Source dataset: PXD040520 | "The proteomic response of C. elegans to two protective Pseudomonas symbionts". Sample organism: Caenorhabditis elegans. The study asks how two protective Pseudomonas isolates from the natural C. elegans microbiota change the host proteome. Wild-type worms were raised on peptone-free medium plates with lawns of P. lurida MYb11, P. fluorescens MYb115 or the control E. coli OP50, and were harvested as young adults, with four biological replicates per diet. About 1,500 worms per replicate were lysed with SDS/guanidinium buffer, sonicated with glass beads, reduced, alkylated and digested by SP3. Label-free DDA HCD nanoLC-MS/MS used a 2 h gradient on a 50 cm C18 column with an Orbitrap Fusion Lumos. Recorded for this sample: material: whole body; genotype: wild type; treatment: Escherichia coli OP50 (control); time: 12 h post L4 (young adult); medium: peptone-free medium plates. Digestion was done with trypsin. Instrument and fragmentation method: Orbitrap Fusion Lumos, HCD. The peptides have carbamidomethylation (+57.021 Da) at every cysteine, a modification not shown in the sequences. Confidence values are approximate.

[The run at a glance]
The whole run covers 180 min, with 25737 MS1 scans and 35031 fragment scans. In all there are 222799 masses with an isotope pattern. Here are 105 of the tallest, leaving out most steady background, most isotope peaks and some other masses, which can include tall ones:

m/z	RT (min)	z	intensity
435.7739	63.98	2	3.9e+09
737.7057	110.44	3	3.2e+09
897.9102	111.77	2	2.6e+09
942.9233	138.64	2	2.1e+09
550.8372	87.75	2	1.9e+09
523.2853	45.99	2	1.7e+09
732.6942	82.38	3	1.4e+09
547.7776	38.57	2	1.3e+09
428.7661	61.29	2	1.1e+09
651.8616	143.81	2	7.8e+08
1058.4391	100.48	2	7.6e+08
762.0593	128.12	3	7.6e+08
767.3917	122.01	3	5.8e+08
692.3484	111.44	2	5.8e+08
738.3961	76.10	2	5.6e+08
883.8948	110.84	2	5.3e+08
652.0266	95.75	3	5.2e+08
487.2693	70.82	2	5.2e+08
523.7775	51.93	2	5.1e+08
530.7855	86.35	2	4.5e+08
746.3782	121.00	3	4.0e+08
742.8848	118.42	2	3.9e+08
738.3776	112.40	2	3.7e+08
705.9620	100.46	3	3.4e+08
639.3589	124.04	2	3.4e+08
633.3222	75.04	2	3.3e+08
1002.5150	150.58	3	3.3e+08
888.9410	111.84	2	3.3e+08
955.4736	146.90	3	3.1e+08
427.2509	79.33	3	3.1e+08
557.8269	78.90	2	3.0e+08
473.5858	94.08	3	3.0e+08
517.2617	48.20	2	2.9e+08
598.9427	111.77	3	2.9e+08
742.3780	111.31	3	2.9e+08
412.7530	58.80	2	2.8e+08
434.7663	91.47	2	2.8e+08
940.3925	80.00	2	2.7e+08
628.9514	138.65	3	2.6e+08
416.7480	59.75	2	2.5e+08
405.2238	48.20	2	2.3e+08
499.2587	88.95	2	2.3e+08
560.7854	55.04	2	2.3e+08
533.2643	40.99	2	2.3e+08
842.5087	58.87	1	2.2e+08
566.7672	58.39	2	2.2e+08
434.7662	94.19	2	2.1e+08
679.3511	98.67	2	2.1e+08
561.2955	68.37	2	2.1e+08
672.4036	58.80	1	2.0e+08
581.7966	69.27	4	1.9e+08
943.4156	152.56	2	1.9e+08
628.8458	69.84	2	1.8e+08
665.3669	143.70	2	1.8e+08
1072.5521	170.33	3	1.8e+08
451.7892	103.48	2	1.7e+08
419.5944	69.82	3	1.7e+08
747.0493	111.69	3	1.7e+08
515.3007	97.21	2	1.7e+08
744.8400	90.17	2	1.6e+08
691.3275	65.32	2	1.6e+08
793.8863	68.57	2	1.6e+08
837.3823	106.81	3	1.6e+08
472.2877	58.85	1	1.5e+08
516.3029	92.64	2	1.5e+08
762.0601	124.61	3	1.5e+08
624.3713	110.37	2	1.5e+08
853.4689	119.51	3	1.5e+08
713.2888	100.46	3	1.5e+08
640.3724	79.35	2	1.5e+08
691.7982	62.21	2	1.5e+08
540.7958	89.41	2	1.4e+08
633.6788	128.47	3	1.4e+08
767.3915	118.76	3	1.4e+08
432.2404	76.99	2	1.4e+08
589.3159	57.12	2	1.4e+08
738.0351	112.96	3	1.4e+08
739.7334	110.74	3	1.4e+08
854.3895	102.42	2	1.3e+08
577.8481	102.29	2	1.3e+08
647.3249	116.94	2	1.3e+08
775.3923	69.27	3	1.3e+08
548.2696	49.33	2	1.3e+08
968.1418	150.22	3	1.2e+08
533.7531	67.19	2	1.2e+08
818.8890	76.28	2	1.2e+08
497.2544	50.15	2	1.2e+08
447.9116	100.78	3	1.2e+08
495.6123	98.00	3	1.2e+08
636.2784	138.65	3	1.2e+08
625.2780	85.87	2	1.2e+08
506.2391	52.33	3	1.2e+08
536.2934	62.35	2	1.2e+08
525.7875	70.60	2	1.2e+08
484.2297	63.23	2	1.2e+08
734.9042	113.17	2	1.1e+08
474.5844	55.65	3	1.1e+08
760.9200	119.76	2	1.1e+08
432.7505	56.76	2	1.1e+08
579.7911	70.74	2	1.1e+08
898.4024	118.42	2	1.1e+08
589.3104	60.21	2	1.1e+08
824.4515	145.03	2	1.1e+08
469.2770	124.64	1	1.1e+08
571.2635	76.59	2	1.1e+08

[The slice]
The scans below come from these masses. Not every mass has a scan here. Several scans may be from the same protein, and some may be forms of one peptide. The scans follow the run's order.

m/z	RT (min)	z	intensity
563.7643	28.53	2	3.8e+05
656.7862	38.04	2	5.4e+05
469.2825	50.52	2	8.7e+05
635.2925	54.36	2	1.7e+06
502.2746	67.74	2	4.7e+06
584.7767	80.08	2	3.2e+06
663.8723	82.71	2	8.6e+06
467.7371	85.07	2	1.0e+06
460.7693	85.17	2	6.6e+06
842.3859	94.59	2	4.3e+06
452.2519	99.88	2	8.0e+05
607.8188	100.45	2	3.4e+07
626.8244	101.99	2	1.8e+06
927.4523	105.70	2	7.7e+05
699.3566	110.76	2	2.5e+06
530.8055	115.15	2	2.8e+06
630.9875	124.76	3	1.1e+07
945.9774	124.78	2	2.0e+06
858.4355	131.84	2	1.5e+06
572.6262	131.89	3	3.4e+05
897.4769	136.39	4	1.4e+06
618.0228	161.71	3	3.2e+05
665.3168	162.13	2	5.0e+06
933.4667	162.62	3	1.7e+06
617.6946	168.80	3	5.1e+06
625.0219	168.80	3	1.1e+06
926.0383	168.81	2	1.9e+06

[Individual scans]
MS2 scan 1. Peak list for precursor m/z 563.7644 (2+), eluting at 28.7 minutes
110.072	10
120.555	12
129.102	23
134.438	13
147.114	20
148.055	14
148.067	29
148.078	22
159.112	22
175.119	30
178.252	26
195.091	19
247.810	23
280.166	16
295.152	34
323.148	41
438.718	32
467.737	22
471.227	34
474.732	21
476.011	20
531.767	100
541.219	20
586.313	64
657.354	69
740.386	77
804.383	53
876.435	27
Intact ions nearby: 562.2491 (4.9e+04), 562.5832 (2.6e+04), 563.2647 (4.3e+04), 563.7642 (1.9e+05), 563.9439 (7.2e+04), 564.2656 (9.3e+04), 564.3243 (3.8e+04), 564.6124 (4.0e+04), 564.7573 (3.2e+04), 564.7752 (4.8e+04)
Peak annotations:
110.07: imm. H
175.12: y1
295.15: a4
323.15: b4
471.23: y7^2+
531.77: precursor-CH4SO^2+
541.22: b6
586.31: y4
657.35: y5
740.39: y6-CH4SO
804.38: y6
Peptide: GAGHM(ox)APQWR (confidence 0.99)
From: Serine carboxypeptidase ctsa-1.1 (ctsa-1.1, P52717)

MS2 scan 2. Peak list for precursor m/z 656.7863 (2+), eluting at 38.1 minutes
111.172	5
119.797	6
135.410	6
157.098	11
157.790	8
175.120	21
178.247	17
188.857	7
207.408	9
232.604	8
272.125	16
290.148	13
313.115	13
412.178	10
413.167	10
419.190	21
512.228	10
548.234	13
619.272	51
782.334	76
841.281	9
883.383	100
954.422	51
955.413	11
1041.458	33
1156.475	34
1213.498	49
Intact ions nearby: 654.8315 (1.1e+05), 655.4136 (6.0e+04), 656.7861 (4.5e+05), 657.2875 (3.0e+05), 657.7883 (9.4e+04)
Peak annotations:
157.10: b2
175.12: y1
272.13: b3
290.15: y2
419.19: y3
512.23: y9-H2O^2+
548.23: y4
619.27: y5
782.33: y6
883.38: y7
954.42: y8
1041.46: y9
1156.48: y10
1213.50: y11
Peptide: VGDSATYAEEDR (confidence 0.99)
From: Histidine kinase/HSP90-like ATPase domain-containing protein (hsp-75, Q2L6Y6)

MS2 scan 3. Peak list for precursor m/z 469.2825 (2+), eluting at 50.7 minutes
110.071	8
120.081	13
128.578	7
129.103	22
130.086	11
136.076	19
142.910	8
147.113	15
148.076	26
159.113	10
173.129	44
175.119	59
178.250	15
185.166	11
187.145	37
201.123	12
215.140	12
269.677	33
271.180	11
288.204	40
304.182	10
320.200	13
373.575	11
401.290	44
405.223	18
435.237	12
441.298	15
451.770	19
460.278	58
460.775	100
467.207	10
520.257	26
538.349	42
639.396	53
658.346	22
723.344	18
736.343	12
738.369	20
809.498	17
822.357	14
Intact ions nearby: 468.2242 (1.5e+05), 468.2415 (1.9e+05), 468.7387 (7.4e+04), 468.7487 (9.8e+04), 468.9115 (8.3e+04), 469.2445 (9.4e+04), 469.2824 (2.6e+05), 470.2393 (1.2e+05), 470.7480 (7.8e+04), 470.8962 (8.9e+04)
Peak annotations:
110.07: imm. H
175.12: y1
187.15: internal LT-CO
215.14: internal LT
269.68: y4^2+
271.18: a3
288.20: y2
320.20: y5^2+
401.29: y3
460.28: precursor-H2O^2+
460.78: precursor-NH3^2+
520.26: b5-NH3
538.35: y4
639.40: y5
809.50: y7
Peptide: QGLTHLIR (confidence 0.99)
From: Peptidase_M16 domain-containing protein (ucr-2.1, G5EDD1)

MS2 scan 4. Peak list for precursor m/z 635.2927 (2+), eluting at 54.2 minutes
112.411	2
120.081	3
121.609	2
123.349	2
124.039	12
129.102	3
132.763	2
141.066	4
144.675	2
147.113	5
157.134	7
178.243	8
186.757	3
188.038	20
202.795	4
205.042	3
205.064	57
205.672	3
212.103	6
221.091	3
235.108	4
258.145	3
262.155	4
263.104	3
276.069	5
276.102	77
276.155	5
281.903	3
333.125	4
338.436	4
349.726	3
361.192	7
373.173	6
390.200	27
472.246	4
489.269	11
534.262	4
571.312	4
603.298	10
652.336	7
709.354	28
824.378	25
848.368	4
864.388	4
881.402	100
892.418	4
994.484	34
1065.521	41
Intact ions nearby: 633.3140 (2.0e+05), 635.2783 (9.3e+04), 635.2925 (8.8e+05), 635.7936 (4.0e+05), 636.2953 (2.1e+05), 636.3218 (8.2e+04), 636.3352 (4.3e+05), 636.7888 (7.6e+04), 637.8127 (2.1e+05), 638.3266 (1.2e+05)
Peak annotations:
129.10: y1-H2O
141.07: b2-CH4SO
147.11: y1
205.06: b2
212.10: b3-CH4SO
221.09: internal GY
258.15: y2-H2O
276.10: b3
276.16: y2
373.17: y3-NH3
390.20: y3
472.25: y4-NH3
489.27: y4
603.30: precursor-CH4SO^2+
652.34: y5
709.35: y6
824.38: y7
881.40: y8
994.48: y9
1065.52: y10
Peptide: GM(ox)ALGN(deam)GYVNEK (confidence 0.99)
From: Serine carboxypeptidase ctsa-1.1 (ctsa-1.1, P52717)

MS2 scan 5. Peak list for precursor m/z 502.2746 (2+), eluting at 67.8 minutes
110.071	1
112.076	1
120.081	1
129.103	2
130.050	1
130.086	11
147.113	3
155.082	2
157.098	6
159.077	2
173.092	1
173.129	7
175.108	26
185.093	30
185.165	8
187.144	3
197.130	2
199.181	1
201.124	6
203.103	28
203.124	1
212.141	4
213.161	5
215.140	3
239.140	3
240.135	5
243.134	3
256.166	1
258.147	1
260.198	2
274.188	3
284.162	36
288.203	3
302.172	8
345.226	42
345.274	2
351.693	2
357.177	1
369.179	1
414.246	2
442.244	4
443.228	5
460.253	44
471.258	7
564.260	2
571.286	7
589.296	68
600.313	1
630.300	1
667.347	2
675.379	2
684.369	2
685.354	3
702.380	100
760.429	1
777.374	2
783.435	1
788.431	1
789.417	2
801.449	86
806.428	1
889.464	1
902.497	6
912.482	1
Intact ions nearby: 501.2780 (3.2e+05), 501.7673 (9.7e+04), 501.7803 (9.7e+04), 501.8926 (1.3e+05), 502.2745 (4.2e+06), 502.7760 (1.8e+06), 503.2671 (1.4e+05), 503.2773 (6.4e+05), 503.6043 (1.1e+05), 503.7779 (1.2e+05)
Peak annotations:
173.13: internal TV-CO
175.11: a2
185.09: b2-H2O
185.17: internal VL-CO
201.12: internal TV
203.10: b2
213.16: internal VL
215.14: internal LE-CO
243.13: internal LE
284.16: b3-H2O
288.20: y2
302.17: b3
345.23: y3
351.69: y6^2+
442.24: y4-H2O
443.23: y4-NH3
460.25: y4
571.29: y5-H2O
589.30: y5
684.37: y6-H2O
685.35: y6-NH3
702.38: y6
783.44: y7-H2O
801.45: y7
902.50: y8
Peptide: TTVLEN(deam)GLR (confidence 0.99)
From: Peptidase_M16 domain-containing protein (ucr-2.1, G5EDD1)

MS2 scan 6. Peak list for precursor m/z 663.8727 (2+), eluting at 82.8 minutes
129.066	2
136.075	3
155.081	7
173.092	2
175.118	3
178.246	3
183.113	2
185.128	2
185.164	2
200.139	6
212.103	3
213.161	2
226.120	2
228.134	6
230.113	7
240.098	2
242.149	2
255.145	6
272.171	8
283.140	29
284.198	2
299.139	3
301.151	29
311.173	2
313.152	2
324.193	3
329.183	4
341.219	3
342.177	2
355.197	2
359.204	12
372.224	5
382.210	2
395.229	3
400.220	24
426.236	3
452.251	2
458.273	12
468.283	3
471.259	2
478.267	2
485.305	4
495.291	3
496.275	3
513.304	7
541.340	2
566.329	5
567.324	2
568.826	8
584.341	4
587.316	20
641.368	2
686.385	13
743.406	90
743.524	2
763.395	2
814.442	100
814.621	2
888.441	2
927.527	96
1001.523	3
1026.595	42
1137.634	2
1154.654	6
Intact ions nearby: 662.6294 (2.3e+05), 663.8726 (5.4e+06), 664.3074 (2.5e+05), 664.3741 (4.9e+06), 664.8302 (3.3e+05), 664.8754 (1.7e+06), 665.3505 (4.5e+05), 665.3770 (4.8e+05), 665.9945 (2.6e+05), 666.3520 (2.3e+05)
Peak annotations:
129.07: internal AG
155.08: b2-H2O
173.09: b2
175.12: y1
185.13: internal LA
185.16: internal VL-CO
200.14: internal QV-CO
212.10: internal TQ-H2O
213.16: internal VL
228.13: internal QV
230.11: internal TQ
242.15: internal LAG
255.15: y2-NH3
272.17: y2
283.14: b3-H2O
284.20: internal VLA
301.15: b3
311.17: internal TQV-H2O
329.18: internal TQV
341.22: internal QVL
342.18: y3-NH3
359.20: y3
372.22: a4
382.21: b4-H2O
400.22: b4
458.27: y4
485.31: a5
495.29: b5-H2O
496.28: b5-NH3
513.30: b5
566.33: b6-H2O
568.83: y11-H2O^2+
584.34: b6
587.32: y5
641.37: b7
686.39: y6
743.41: y7
814.44: y8
927.53: y9
1026.60: y10
1137.63: y11-NH3
1154.65: y11
Peptide: ATQVLAGVEVSPR (confidence 0.99)
From: Peptidase_M16 domain-containing protein (ucr-2.1, G5EDD1)

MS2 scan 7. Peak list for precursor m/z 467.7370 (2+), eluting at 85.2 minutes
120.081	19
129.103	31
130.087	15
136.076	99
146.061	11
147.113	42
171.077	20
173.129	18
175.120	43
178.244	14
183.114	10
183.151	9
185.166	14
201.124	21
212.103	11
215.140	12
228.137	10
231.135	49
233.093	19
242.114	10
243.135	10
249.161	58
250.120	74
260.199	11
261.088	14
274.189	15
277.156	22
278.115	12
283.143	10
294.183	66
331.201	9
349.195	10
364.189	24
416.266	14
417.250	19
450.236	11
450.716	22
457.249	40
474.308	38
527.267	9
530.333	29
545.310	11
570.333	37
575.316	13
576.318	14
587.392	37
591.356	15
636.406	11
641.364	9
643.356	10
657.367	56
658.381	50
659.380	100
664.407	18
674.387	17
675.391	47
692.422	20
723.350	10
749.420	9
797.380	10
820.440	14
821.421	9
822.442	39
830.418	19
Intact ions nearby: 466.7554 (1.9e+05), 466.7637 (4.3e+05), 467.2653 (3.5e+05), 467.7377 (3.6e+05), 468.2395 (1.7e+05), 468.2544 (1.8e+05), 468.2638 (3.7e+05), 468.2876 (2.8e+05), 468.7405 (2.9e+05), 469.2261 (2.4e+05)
Peak annotations:
120.08: imm. F
129.10: y1-H2O
130.09: y1-NH3
136.08: imm. Y
147.11: y1
250.12: a2
261.09: b2-NH3
277.16: y2-NH3
278.12: b2
294.18: y2
364.19: internal YSL
457.25: y3
570.33: y4
657.37: y5
820.44: y6
Peptide: NYSLYFK (confidence 0.99)
From: Histidine kinase/HSP90-like ATPase domain-containing protein (hsp-75, Q2L6Y6)

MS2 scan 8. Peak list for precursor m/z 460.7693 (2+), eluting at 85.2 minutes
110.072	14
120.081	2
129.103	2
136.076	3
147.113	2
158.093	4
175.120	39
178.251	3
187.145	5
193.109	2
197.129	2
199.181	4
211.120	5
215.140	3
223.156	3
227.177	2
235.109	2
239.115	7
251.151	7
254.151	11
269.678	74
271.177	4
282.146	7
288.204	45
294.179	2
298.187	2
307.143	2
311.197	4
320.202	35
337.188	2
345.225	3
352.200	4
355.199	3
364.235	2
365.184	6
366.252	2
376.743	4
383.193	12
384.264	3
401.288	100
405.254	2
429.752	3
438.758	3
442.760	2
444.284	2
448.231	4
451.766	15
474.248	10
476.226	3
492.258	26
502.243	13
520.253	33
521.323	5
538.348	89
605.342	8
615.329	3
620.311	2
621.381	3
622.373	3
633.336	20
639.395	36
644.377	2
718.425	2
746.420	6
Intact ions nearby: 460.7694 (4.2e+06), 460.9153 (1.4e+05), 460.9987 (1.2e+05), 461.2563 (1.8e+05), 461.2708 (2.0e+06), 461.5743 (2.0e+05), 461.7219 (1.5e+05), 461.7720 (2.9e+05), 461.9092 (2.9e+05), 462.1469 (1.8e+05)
Relative to scan 3, the neutral mass is about 17.03 Da lighter. Shared peaks include scan 3's y1, y2, y3, y4, y4^2+, y5 and y5^2+.
Peak annotations:
110.07: imm. H
158.09: y1-NH3
175.12: y1
187.15: internal LT-CO
197.13: internal LT-H2O
199.18: internal LI-CO
211.12: internal TH-CO
215.14: internal LT
223.16: internal HL-CO
227.18: internal LI
239.12: internal TH
251.15: internal HL
254.15: a3
269.68: y4^2+
271.18: y2-NH3
282.15: b3
288.20: y2
311.20: y5-H2O^2+
320.20: y5^2+
352.20: internal LTH
355.20: a4
364.24: internal HLI
365.18: b4-H2O
376.74: y6^2+
383.19: b4
384.26: y3-NH3
401.29: y3
405.25: y7^2+
451.77: precursor-H2O^2+
492.26: a5
502.24: b5-H2O
520.25: b5
521.32: y4-NH3
538.35: y4
605.34: a6
615.33: b6-H2O
621.38: y5-H2O
622.37: y5-NH3
633.34: b6
639.40: y5
718.43: a7
746.42: b7
Peptide: (pyro)-QGLTHLIR (confidence 0.99)
From: Peptidase_M16 domain-containing protein (ucr-2.1, G5EDD1)

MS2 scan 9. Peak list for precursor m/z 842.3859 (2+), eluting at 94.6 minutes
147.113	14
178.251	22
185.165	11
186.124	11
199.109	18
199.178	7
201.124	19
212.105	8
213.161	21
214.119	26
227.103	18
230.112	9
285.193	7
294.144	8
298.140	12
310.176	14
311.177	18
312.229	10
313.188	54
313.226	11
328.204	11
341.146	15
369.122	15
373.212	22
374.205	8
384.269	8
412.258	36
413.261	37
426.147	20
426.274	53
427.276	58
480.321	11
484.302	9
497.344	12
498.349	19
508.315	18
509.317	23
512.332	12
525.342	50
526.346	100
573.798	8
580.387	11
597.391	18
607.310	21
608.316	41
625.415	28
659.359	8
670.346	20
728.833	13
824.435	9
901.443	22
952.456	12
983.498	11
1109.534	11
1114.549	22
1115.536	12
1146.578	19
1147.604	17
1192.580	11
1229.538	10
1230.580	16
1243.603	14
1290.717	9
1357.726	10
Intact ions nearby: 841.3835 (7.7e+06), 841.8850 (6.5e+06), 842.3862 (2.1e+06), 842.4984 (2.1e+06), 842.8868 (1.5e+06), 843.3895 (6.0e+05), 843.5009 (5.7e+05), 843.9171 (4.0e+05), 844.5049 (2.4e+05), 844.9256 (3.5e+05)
Peak annotations: none
Peptide: none found

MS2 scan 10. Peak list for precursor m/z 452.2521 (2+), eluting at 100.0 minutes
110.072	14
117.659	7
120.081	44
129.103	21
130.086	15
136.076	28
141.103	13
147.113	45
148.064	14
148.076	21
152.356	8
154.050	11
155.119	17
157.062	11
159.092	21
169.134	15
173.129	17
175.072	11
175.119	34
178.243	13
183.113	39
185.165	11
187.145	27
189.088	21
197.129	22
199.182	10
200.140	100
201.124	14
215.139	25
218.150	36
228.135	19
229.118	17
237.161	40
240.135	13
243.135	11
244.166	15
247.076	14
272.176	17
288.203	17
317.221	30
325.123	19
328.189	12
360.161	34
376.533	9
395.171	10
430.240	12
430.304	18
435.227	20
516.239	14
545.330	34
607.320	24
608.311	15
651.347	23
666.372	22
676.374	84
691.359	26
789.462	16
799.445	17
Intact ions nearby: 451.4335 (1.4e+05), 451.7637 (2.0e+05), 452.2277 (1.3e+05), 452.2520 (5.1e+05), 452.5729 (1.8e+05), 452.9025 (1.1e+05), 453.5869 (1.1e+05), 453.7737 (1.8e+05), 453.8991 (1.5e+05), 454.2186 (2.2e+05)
Peak annotations:
129.10: y1-H2O
130.09: y1-NH3
147.11: y1
200.14: a2
201.12: y2-NH3
218.15: y2
228.14: b2
317.22: y3
328.19: internal DIV
360.16: internal LMD
430.30: y4
545.33: y5
676.37: y6
789.46: y7
Peptide: NLMDIVAK (confidence 0.99)
From: Histidine kinase/HSP90-like ATPase domain-containing protein (hsp-75, Q2L6Y6)

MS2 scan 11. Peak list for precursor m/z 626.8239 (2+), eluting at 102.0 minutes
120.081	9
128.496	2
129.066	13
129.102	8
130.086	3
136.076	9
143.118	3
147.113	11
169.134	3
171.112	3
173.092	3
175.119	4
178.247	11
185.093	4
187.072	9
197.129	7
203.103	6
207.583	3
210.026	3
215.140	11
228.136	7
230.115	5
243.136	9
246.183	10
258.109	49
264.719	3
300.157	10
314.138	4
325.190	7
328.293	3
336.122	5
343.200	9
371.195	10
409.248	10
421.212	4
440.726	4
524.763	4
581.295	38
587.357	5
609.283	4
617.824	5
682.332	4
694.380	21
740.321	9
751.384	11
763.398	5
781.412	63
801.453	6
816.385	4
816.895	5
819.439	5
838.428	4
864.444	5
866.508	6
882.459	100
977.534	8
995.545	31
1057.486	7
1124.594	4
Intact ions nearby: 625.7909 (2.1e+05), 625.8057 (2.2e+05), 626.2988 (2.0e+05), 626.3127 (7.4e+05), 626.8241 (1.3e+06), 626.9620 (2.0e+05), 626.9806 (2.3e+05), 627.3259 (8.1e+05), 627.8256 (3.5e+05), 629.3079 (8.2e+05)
Peak annotations:
129.07: b2
129.10: y1-H2O
130.09: y1-NH3
136.08: imm. Y
143.12: internal LG-CO
147.11: y1
171.11: internal LG
187.07: internal GE
197.13: internal LT-H2O
215.14: internal LT
230.12: a3
243.14: internal EL
246.18: y2
258.11: b3
300.16: internal GEL
336.12: internal GDY
343.20: a4
371.20: b4
409.25: y3
581.30: y5
617.82: precursor-H2O^2+
694.38: y6
763.40: y7-H2O
781.41: y7
864.44: y8-H2O
882.46: y8
977.53: y9-H2O
995.55: y9
1124.59: y10
Peptide: AGELTSLGDYVK (confidence 0.99)
From: Histidine kinase/HSP90-like ATPase domain-containing protein (hsp-75, Q2L6Y6)

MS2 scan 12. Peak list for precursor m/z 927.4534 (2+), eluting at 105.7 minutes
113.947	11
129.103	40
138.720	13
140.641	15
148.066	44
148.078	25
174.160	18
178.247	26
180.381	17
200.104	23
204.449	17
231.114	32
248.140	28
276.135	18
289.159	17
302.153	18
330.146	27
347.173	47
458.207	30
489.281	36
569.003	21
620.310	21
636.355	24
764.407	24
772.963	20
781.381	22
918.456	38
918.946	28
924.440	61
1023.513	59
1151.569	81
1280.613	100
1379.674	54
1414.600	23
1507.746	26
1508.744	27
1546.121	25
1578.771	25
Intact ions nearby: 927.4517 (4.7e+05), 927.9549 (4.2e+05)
Peak annotations:
200.10: internal AQ
248.14: a2
276.14: b2
289.16: y2
330.15: b3-NH3
347.17: b3
458.21: b4-NH3
489.28: y4
636.36: y5
764.41: y6
781.38: y13-NH3^2+
918.46: precursor-H2O^2+
918.95: precursor-NH3^2+
924.44: y7
1023.51: y8
1151.57: y9
1280.61: y10
1379.67: y11
1507.75: y12
1508.74: y12 isotope
1578.77: y13
Peptide: QFAQVEQVCQFTVNR (confidence 0.99)
From: LYSozyme (lys-8, Q09975)

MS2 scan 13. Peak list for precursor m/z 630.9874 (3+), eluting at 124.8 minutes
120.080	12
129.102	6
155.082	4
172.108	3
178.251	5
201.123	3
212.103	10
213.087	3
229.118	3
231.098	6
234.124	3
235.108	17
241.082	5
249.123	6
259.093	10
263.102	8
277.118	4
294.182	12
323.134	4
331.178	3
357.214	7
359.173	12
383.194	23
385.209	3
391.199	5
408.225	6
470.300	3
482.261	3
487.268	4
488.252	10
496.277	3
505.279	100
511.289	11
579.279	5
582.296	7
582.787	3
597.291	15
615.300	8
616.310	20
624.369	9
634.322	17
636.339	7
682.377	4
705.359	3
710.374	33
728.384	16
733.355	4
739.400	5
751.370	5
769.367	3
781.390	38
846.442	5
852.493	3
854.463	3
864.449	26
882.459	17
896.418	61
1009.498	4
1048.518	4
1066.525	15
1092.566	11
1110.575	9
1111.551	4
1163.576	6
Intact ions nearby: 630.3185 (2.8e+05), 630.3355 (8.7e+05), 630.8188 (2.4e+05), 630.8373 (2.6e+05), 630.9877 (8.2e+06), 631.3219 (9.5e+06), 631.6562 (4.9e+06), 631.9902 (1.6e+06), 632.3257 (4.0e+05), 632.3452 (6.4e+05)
Peak annotations:
120.08: imm. F
129.10: y1-H2O
155.08: internal PG
201.12: internal DL-CO
212.10: internal PN
229.12: internal DL
231.10: a2
235.11: internal DF-CO
241.08: b2-H2O
249.12: internal FE-CO
259.09: b2
263.10: internal DF
277.12: internal FE
294.18: y2
357.21: internal IKD
359.17: internal PNF
383.19: internal DLPG
391.20: y6^2+
408.23: y3
470.30: internal IKDL
482.26: b4-H2O
487.27: y4-H2O
488.25: y4-NH3
505.28: y4
582.30: y10^2+
597.29: b5-H2O
615.30: b5
616.31: y5-H2O
634.32: y5
710.37: b6-H2O
728.38: b6
781.39: y6
854.46: a8
864.45: b8-H2O
882.46: b8
896.42: y7
1009.50: y8
1048.52: y9-H2O
1066.53: y9
1092.57: b10-H2O
1110.58: b10
1163.58: y10
Peptide: EEIKDLPGLDFEPNFK (confidence 0.99)
From: Serine carboxypeptidase ctsa-1.1 (ctsa-1.1, P52717)

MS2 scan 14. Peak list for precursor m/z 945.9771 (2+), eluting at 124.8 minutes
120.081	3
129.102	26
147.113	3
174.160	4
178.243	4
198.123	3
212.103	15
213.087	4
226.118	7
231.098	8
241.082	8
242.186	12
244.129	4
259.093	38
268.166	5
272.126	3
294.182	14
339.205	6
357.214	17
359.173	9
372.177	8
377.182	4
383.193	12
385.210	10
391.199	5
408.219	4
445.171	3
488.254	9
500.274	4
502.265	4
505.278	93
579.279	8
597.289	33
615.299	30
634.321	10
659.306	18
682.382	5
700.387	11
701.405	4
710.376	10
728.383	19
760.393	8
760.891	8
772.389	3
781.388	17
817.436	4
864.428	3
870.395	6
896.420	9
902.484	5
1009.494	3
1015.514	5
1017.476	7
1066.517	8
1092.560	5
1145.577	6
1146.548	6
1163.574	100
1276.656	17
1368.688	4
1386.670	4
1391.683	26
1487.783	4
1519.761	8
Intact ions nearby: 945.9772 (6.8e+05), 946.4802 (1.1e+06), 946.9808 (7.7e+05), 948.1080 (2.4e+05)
Same neutral mass as scan 13, at another charge and at about the same time. The peaks in common include scan 13's y2, y4, y5, y6, y7, y8, y9 and y10.
Peak annotations:
120.08: imm. F
129.10: y1-H2O
147.11: y1
212.10: internal PN
231.10: a2
241.08: b2-H2O
242.19: internal IK
244.13: internal KD
259.09: b2
268.17: internal LPG
294.18: y2
357.21: internal IKD
359.17: internal PNF
372.18: b3
383.19: internal DLPG
391.20: y3-NH3
488.25: y4-NH3
500.27: b4
505.28: y4
597.29: b5-H2O
615.30: b5
634.32: y5
659.31: internal PGLDFE
700.39: a6
710.38: b6-H2O
728.38: b6
760.39: y13^2+
760.89: y13^2+ isotope
781.39: y6
896.42: y7
1009.49: y8
1066.52: y9
1092.56: b10-H2O
1146.55: y10-NH3
1163.57: y10
1276.66: y11
1386.67: b12
1391.68: y12
Peptide: EEIKDLPGLDFEPNFK (confidence 0.99)
From: Serine carboxypeptidase ctsa-1.1 (ctsa-1.1, P52717)

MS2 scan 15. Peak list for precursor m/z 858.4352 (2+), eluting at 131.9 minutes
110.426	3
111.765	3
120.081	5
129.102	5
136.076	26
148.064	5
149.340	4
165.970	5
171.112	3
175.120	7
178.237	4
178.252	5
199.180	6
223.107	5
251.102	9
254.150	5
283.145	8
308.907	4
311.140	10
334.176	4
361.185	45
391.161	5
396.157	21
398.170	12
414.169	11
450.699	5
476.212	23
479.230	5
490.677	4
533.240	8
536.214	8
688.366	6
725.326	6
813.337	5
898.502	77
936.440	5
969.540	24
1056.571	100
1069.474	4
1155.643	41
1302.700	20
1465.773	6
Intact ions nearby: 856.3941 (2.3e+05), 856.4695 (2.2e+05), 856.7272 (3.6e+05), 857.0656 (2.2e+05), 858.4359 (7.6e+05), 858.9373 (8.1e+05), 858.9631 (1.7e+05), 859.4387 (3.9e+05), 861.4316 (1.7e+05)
Peak annotations:
120.08: imm. F
136.08: imm. Y
175.12: y1
223.11: a2
251.10: b2
283.15: internal YF-CO
311.14: internal YF
334.18: internal FVS
361.19: y3
396.16: b3-H2O
398.17: internal SYF
414.17: b3
476.21: y4
688.37: y6
898.50: y8
969.54: y9
1056.57: y10
1155.64: y11
1302.70: y12
1465.77: y13
Peptide: YSYFVSAPILVN(deam)GER (confidence 0.99)
From: Histidine kinase/HSP90-like ATPase domain-containing protein (hsp-75, Q2L6Y6)

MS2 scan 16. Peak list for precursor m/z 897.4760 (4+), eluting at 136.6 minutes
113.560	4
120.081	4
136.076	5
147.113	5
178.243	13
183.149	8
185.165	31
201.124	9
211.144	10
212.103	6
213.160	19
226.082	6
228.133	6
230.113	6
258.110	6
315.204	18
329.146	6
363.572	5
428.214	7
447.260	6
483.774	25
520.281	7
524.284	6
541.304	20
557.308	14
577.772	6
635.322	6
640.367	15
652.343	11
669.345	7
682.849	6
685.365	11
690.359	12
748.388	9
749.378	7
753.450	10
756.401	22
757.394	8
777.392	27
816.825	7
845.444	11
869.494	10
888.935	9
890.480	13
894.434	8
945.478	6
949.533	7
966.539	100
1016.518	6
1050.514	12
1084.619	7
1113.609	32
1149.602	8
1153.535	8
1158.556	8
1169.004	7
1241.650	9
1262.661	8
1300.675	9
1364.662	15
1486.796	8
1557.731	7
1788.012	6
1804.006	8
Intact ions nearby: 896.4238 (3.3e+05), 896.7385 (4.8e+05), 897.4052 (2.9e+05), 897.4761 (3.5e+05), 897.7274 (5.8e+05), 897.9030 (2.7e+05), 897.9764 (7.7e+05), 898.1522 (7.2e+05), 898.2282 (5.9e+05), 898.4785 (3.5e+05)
Peak annotations:
120.08: imm. F
147.11: y1
183.15: internal PL-CO
185.17: a2
201.12: y2-NH3
211.14: internal PL
212.10: internal TQ-H2O
213.16: b2
228.13: internal VQ
230.11: internal TQ
258.11: internal AGE
315.20: y3
329.15: internal NVD
428.21: internal VNVD
483.77: y9^2+
524.28: internal PLAQN
541.30: b6
557.31: y5
640.37: b7
652.34: internal PLAQNQ
685.37: y6
753.45: b8
756.40: y7
845.44: b17^2+
869.49: y8
945.48: y27^3+
966.54: y9
1113.61: y10
1241.65: y11
Peptide: LVAGEAVLVGVNVDHDTLVQAGSTQFPLAQNQPAK (confidence 0.90)
From: Peptidase_M16 domain-containing protein (ucr-2.1, G5EDD1)

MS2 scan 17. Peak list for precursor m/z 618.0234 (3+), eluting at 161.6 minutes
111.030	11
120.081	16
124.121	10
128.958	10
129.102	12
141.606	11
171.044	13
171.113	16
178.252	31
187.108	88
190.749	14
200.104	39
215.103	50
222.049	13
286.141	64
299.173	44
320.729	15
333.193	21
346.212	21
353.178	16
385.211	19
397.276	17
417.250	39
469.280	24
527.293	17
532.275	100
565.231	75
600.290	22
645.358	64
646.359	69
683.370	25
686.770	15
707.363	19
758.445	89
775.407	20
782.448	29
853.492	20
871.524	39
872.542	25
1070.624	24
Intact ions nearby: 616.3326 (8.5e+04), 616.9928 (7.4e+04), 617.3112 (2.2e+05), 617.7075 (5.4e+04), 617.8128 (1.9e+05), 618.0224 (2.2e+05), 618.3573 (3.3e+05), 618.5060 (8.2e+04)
Peak annotations:
129.10: y1-H2O
171.11: internal VA
187.11: a2
200.10: internal QA
215.10: b2
286.14: b3
299.17: internal AVQ
346.21: y3
385.21: b4
417.25: y4
532.28: y5
645.36: y6
683.37: b7
758.45: y7
782.45: b8
853.49: b9
871.52: y8
1070.62: y10
Peptide: DVAVQAVVAQILLN(deam)AAQK (confidence 0.99)
From: Peptidase_M16 domain-containing protein (ucr-2.1, G5EDD1)

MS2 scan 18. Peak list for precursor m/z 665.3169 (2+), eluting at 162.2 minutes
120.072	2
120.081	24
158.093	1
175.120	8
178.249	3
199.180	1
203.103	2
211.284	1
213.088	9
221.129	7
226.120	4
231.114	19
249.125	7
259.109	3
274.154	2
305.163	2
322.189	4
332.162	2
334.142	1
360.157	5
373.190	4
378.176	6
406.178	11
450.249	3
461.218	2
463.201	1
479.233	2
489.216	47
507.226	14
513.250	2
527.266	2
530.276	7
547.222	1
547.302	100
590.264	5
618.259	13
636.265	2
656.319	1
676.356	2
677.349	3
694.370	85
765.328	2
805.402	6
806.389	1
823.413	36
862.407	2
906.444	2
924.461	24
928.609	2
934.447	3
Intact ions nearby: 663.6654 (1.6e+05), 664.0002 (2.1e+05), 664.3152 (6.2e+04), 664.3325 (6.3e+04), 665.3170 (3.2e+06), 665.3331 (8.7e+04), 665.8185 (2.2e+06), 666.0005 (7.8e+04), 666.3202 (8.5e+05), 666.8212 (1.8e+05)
Peak annotations:
120.08: imm. F
158.09: y1-NH3
175.12: y1
221.13: internal FT-CO
226.12: internal PQ
231.11: a2
249.13: internal FT
259.11: b2
305.16: y2-NH3
322.19: y2
373.19: internal FPQ
406.18: b3
450.25: y3
479.23: a4
489.22: b4-H2O
507.23: b4
527.27: y8-H2O^2+
530.28: y4-NH3
547.30: y4
618.26: b5-H2O
636.27: b5
656.32: precursor-H2O^2+
677.35: y5-NH3
694.37: y5
765.33: b6-H2O
805.40: y6-H2O
806.39: y6-NH3
823.41: y6
906.44: y7-H2O
924.46: y7
Peptide: (pyro)-QFFTEFPQFR (confidence 0.99)
From: Serine carboxypeptidase ctsa-1.1 (ctsa-1.1, P52717)

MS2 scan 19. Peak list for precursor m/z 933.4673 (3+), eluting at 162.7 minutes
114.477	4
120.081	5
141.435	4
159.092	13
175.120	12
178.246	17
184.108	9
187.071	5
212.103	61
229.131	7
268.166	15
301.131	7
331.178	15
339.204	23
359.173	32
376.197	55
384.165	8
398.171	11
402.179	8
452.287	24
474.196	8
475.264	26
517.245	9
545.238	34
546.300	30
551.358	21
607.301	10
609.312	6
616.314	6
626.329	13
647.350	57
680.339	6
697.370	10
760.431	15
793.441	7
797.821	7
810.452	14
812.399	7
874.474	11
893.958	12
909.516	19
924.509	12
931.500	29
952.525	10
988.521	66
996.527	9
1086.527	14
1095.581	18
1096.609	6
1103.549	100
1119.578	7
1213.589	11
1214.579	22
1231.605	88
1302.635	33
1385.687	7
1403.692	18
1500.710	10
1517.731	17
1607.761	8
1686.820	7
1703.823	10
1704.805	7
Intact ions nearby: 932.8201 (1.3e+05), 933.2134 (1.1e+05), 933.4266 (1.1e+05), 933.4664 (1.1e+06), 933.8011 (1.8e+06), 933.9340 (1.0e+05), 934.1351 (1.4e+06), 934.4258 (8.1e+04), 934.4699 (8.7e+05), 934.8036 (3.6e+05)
Peak annotations:
120.08: imm. F
159.09: imm. W
175.12: y1
184.11: internal PN-CO
187.07: b2
212.10: internal PN
229.13: y4-H2O^2+
268.17: internal PGL
301.13: internal WN
339.20: internal PGLA
359.17: y3-NH3
376.20: y3
384.17: internal WNT-H2O
398.17: b4
402.18: internal WNT
452.29: internal PGLAL
475.26: y4
517.25: a5
545.24: b5
546.30: y5
551.36: internal PGLALV
607.30: y12-H2O^2+
616.31: y12^2+
626.33: internal PNFPGL
647.35: y6
760.43: y7
812.40: b8
874.47: y8
931.50: y9
988.52: y10
996.53: b10
1086.53: y11-NH3
1095.58: b11
1103.55: y11
1213.59: y12-H2O
1214.58: y12-NH3
1231.61: y12
1302.64: y13
1385.69: y14-H2O
1403.69: y14
1500.71: y15-NH3
1517.73: y15
1703.82: y16
Peptide: DAPNFPGLALVWNTAQN(deam)GGNLTAVSNR (confidence 0.99)
From: Peptidase_M16 domain-containing protein (ucr-2.1, G5EDD1)

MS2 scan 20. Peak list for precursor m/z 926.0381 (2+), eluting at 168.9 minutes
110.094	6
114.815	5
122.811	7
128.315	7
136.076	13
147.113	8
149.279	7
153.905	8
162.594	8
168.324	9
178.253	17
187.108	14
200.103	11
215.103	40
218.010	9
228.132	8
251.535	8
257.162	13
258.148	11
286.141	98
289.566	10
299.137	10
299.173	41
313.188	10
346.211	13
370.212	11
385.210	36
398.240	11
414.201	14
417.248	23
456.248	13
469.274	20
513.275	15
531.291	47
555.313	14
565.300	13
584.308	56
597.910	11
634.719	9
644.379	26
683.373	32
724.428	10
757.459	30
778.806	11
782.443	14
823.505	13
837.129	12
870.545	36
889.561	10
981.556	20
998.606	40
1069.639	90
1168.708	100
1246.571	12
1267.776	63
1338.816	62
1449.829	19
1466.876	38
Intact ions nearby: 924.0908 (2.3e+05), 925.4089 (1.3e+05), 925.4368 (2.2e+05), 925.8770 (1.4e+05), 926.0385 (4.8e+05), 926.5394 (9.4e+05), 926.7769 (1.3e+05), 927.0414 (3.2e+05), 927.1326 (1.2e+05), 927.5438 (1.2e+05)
Compared with scan 17, the neutral mass is about 0.99 Da lighter. Recurring here: that scan's b2, b3, b4, b7, b8, y3 and y4. Shifted by that mass: scan 17's y5 to 531.29, y6 to 644.38, y7 to 757.46, y8 to 870.55, y10 to 1069.64.
Peak annotations:
147.11: y1
187.11: a2
200.10: internal QA
215.10: b2
257.16: y2-H2O
258.15: a3
286.14: b3
299.17: internal AVQ
313.19: internal AQI
346.21: y3
370.21: internal AVQA
385.21: b4
398.24: internal VAVQ
417.25: y4
513.28: b5
531.29: y5
584.31: b6
644.38: y6
683.37: b7
757.46: y7
782.44: b8
870.55: y8
998.61: y9
1069.64: y10
1168.71: y11
1267.78: y12
1338.82: y13
1466.88: y14
Peptide: DVAVQAVVAQILLNAAQK (confidence 0.99)
From: Peptidase_M16 domain-containing protein (ucr-2.1, G5EDD1)

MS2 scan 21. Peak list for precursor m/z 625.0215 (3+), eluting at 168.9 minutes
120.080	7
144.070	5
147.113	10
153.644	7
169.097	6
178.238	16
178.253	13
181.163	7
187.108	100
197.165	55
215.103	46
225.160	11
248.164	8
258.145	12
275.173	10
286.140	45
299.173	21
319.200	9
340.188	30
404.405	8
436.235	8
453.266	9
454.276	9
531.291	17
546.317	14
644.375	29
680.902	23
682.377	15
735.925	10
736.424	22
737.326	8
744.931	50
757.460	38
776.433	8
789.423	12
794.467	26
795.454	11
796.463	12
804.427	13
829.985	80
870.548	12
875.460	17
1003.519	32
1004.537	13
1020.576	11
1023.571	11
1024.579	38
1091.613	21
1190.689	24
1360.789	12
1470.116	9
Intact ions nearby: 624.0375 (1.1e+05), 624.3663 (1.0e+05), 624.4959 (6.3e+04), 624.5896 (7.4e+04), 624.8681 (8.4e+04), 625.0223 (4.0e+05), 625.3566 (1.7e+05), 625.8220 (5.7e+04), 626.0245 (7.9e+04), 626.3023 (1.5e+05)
Peak annotations: none
Peptide: no confident match

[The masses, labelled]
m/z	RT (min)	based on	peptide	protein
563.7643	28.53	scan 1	GAGHM(ox)APQWR	ctsa-1.1
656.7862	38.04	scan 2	VGDSATYAEEDR	hsp-75
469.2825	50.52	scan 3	QGLTHLIR	ucr-2.1
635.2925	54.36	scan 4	GM(ox)ALGN(deam)GYVNEK	ctsa-1.1
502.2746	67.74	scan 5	TTVLEN(deam)GLR	ucr-2.1
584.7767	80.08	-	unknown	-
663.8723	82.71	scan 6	ATQVLAGVEVSPR	ucr-2.1
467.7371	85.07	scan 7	NYSLYFK	hsp-75
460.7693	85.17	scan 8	(pyro)-QGLTHLIR	ucr-2.1
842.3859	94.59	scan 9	unknown	-
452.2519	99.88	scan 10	NLMDIVAK	hsp-75
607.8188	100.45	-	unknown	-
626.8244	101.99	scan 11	AGELTSLGDYVK	hsp-75
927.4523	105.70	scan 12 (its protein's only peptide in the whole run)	QFAQVEQVCQFTVNR	lys-8 (rests on one peptide)
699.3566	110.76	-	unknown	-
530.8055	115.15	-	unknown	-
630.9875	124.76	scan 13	EEIKDLPGLDFEPNFK	ctsa-1.1
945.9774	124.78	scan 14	EEIKDLPGLDFEPNFK	ctsa-1.1
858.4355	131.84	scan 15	YSYFVSAPILVN(deam)GER	hsp-75
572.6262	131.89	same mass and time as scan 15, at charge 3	YSYFVSAPILVN(deam)GER	hsp-75
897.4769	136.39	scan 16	LVAGEAVLVGVNVDHDTLVQAGSTQFPLAQNQPAK	ucr-2.1
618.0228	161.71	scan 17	DVAVQAVVAQILLN(deam)AAQK	ucr-2.1
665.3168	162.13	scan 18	(pyro)-QFFTEFPQFR	ctsa-1.1
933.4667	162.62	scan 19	DAPNFPGLALVWNTAQN(deam)GGNLTAVSNR	ucr-2.1
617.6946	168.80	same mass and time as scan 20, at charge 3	DVAVQAVVAQILLNAAQK	ucr-2.1
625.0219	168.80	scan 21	unknown	-
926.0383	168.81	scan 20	DVAVQAVVAQILLNAAQK	ucr-2.1

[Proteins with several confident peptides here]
- Scans 1, 4, 13, 14 and 18: 4 peptides of Serine carboxypeptidase ctsa-1.1 (ctsa-1.1, P52717). These scans cover residues 17-32, 143-152, 188-199 and 443-452 of its 469 residues.
- Scans 2, 7, 10, 11 and 15: 5 peptides of Histidine kinase/HSP90-like ATPase domain-containing protein (hsp-75, Q2L6Y6). These scans cover residues 53-60, 214-225, 233-247, 406-412 and 440-451 of its 672 residues.
- Scans 3, 5, 6, 8, 16, 17, 19 and 20: 6 peptides of Peptidase_M16 domain-containing protein (ucr-2.1, G5EDD1). These scans cover residues 41-49, 78-85, 91-117, 209-243, 279-296 and 370-382 of its 424 residues.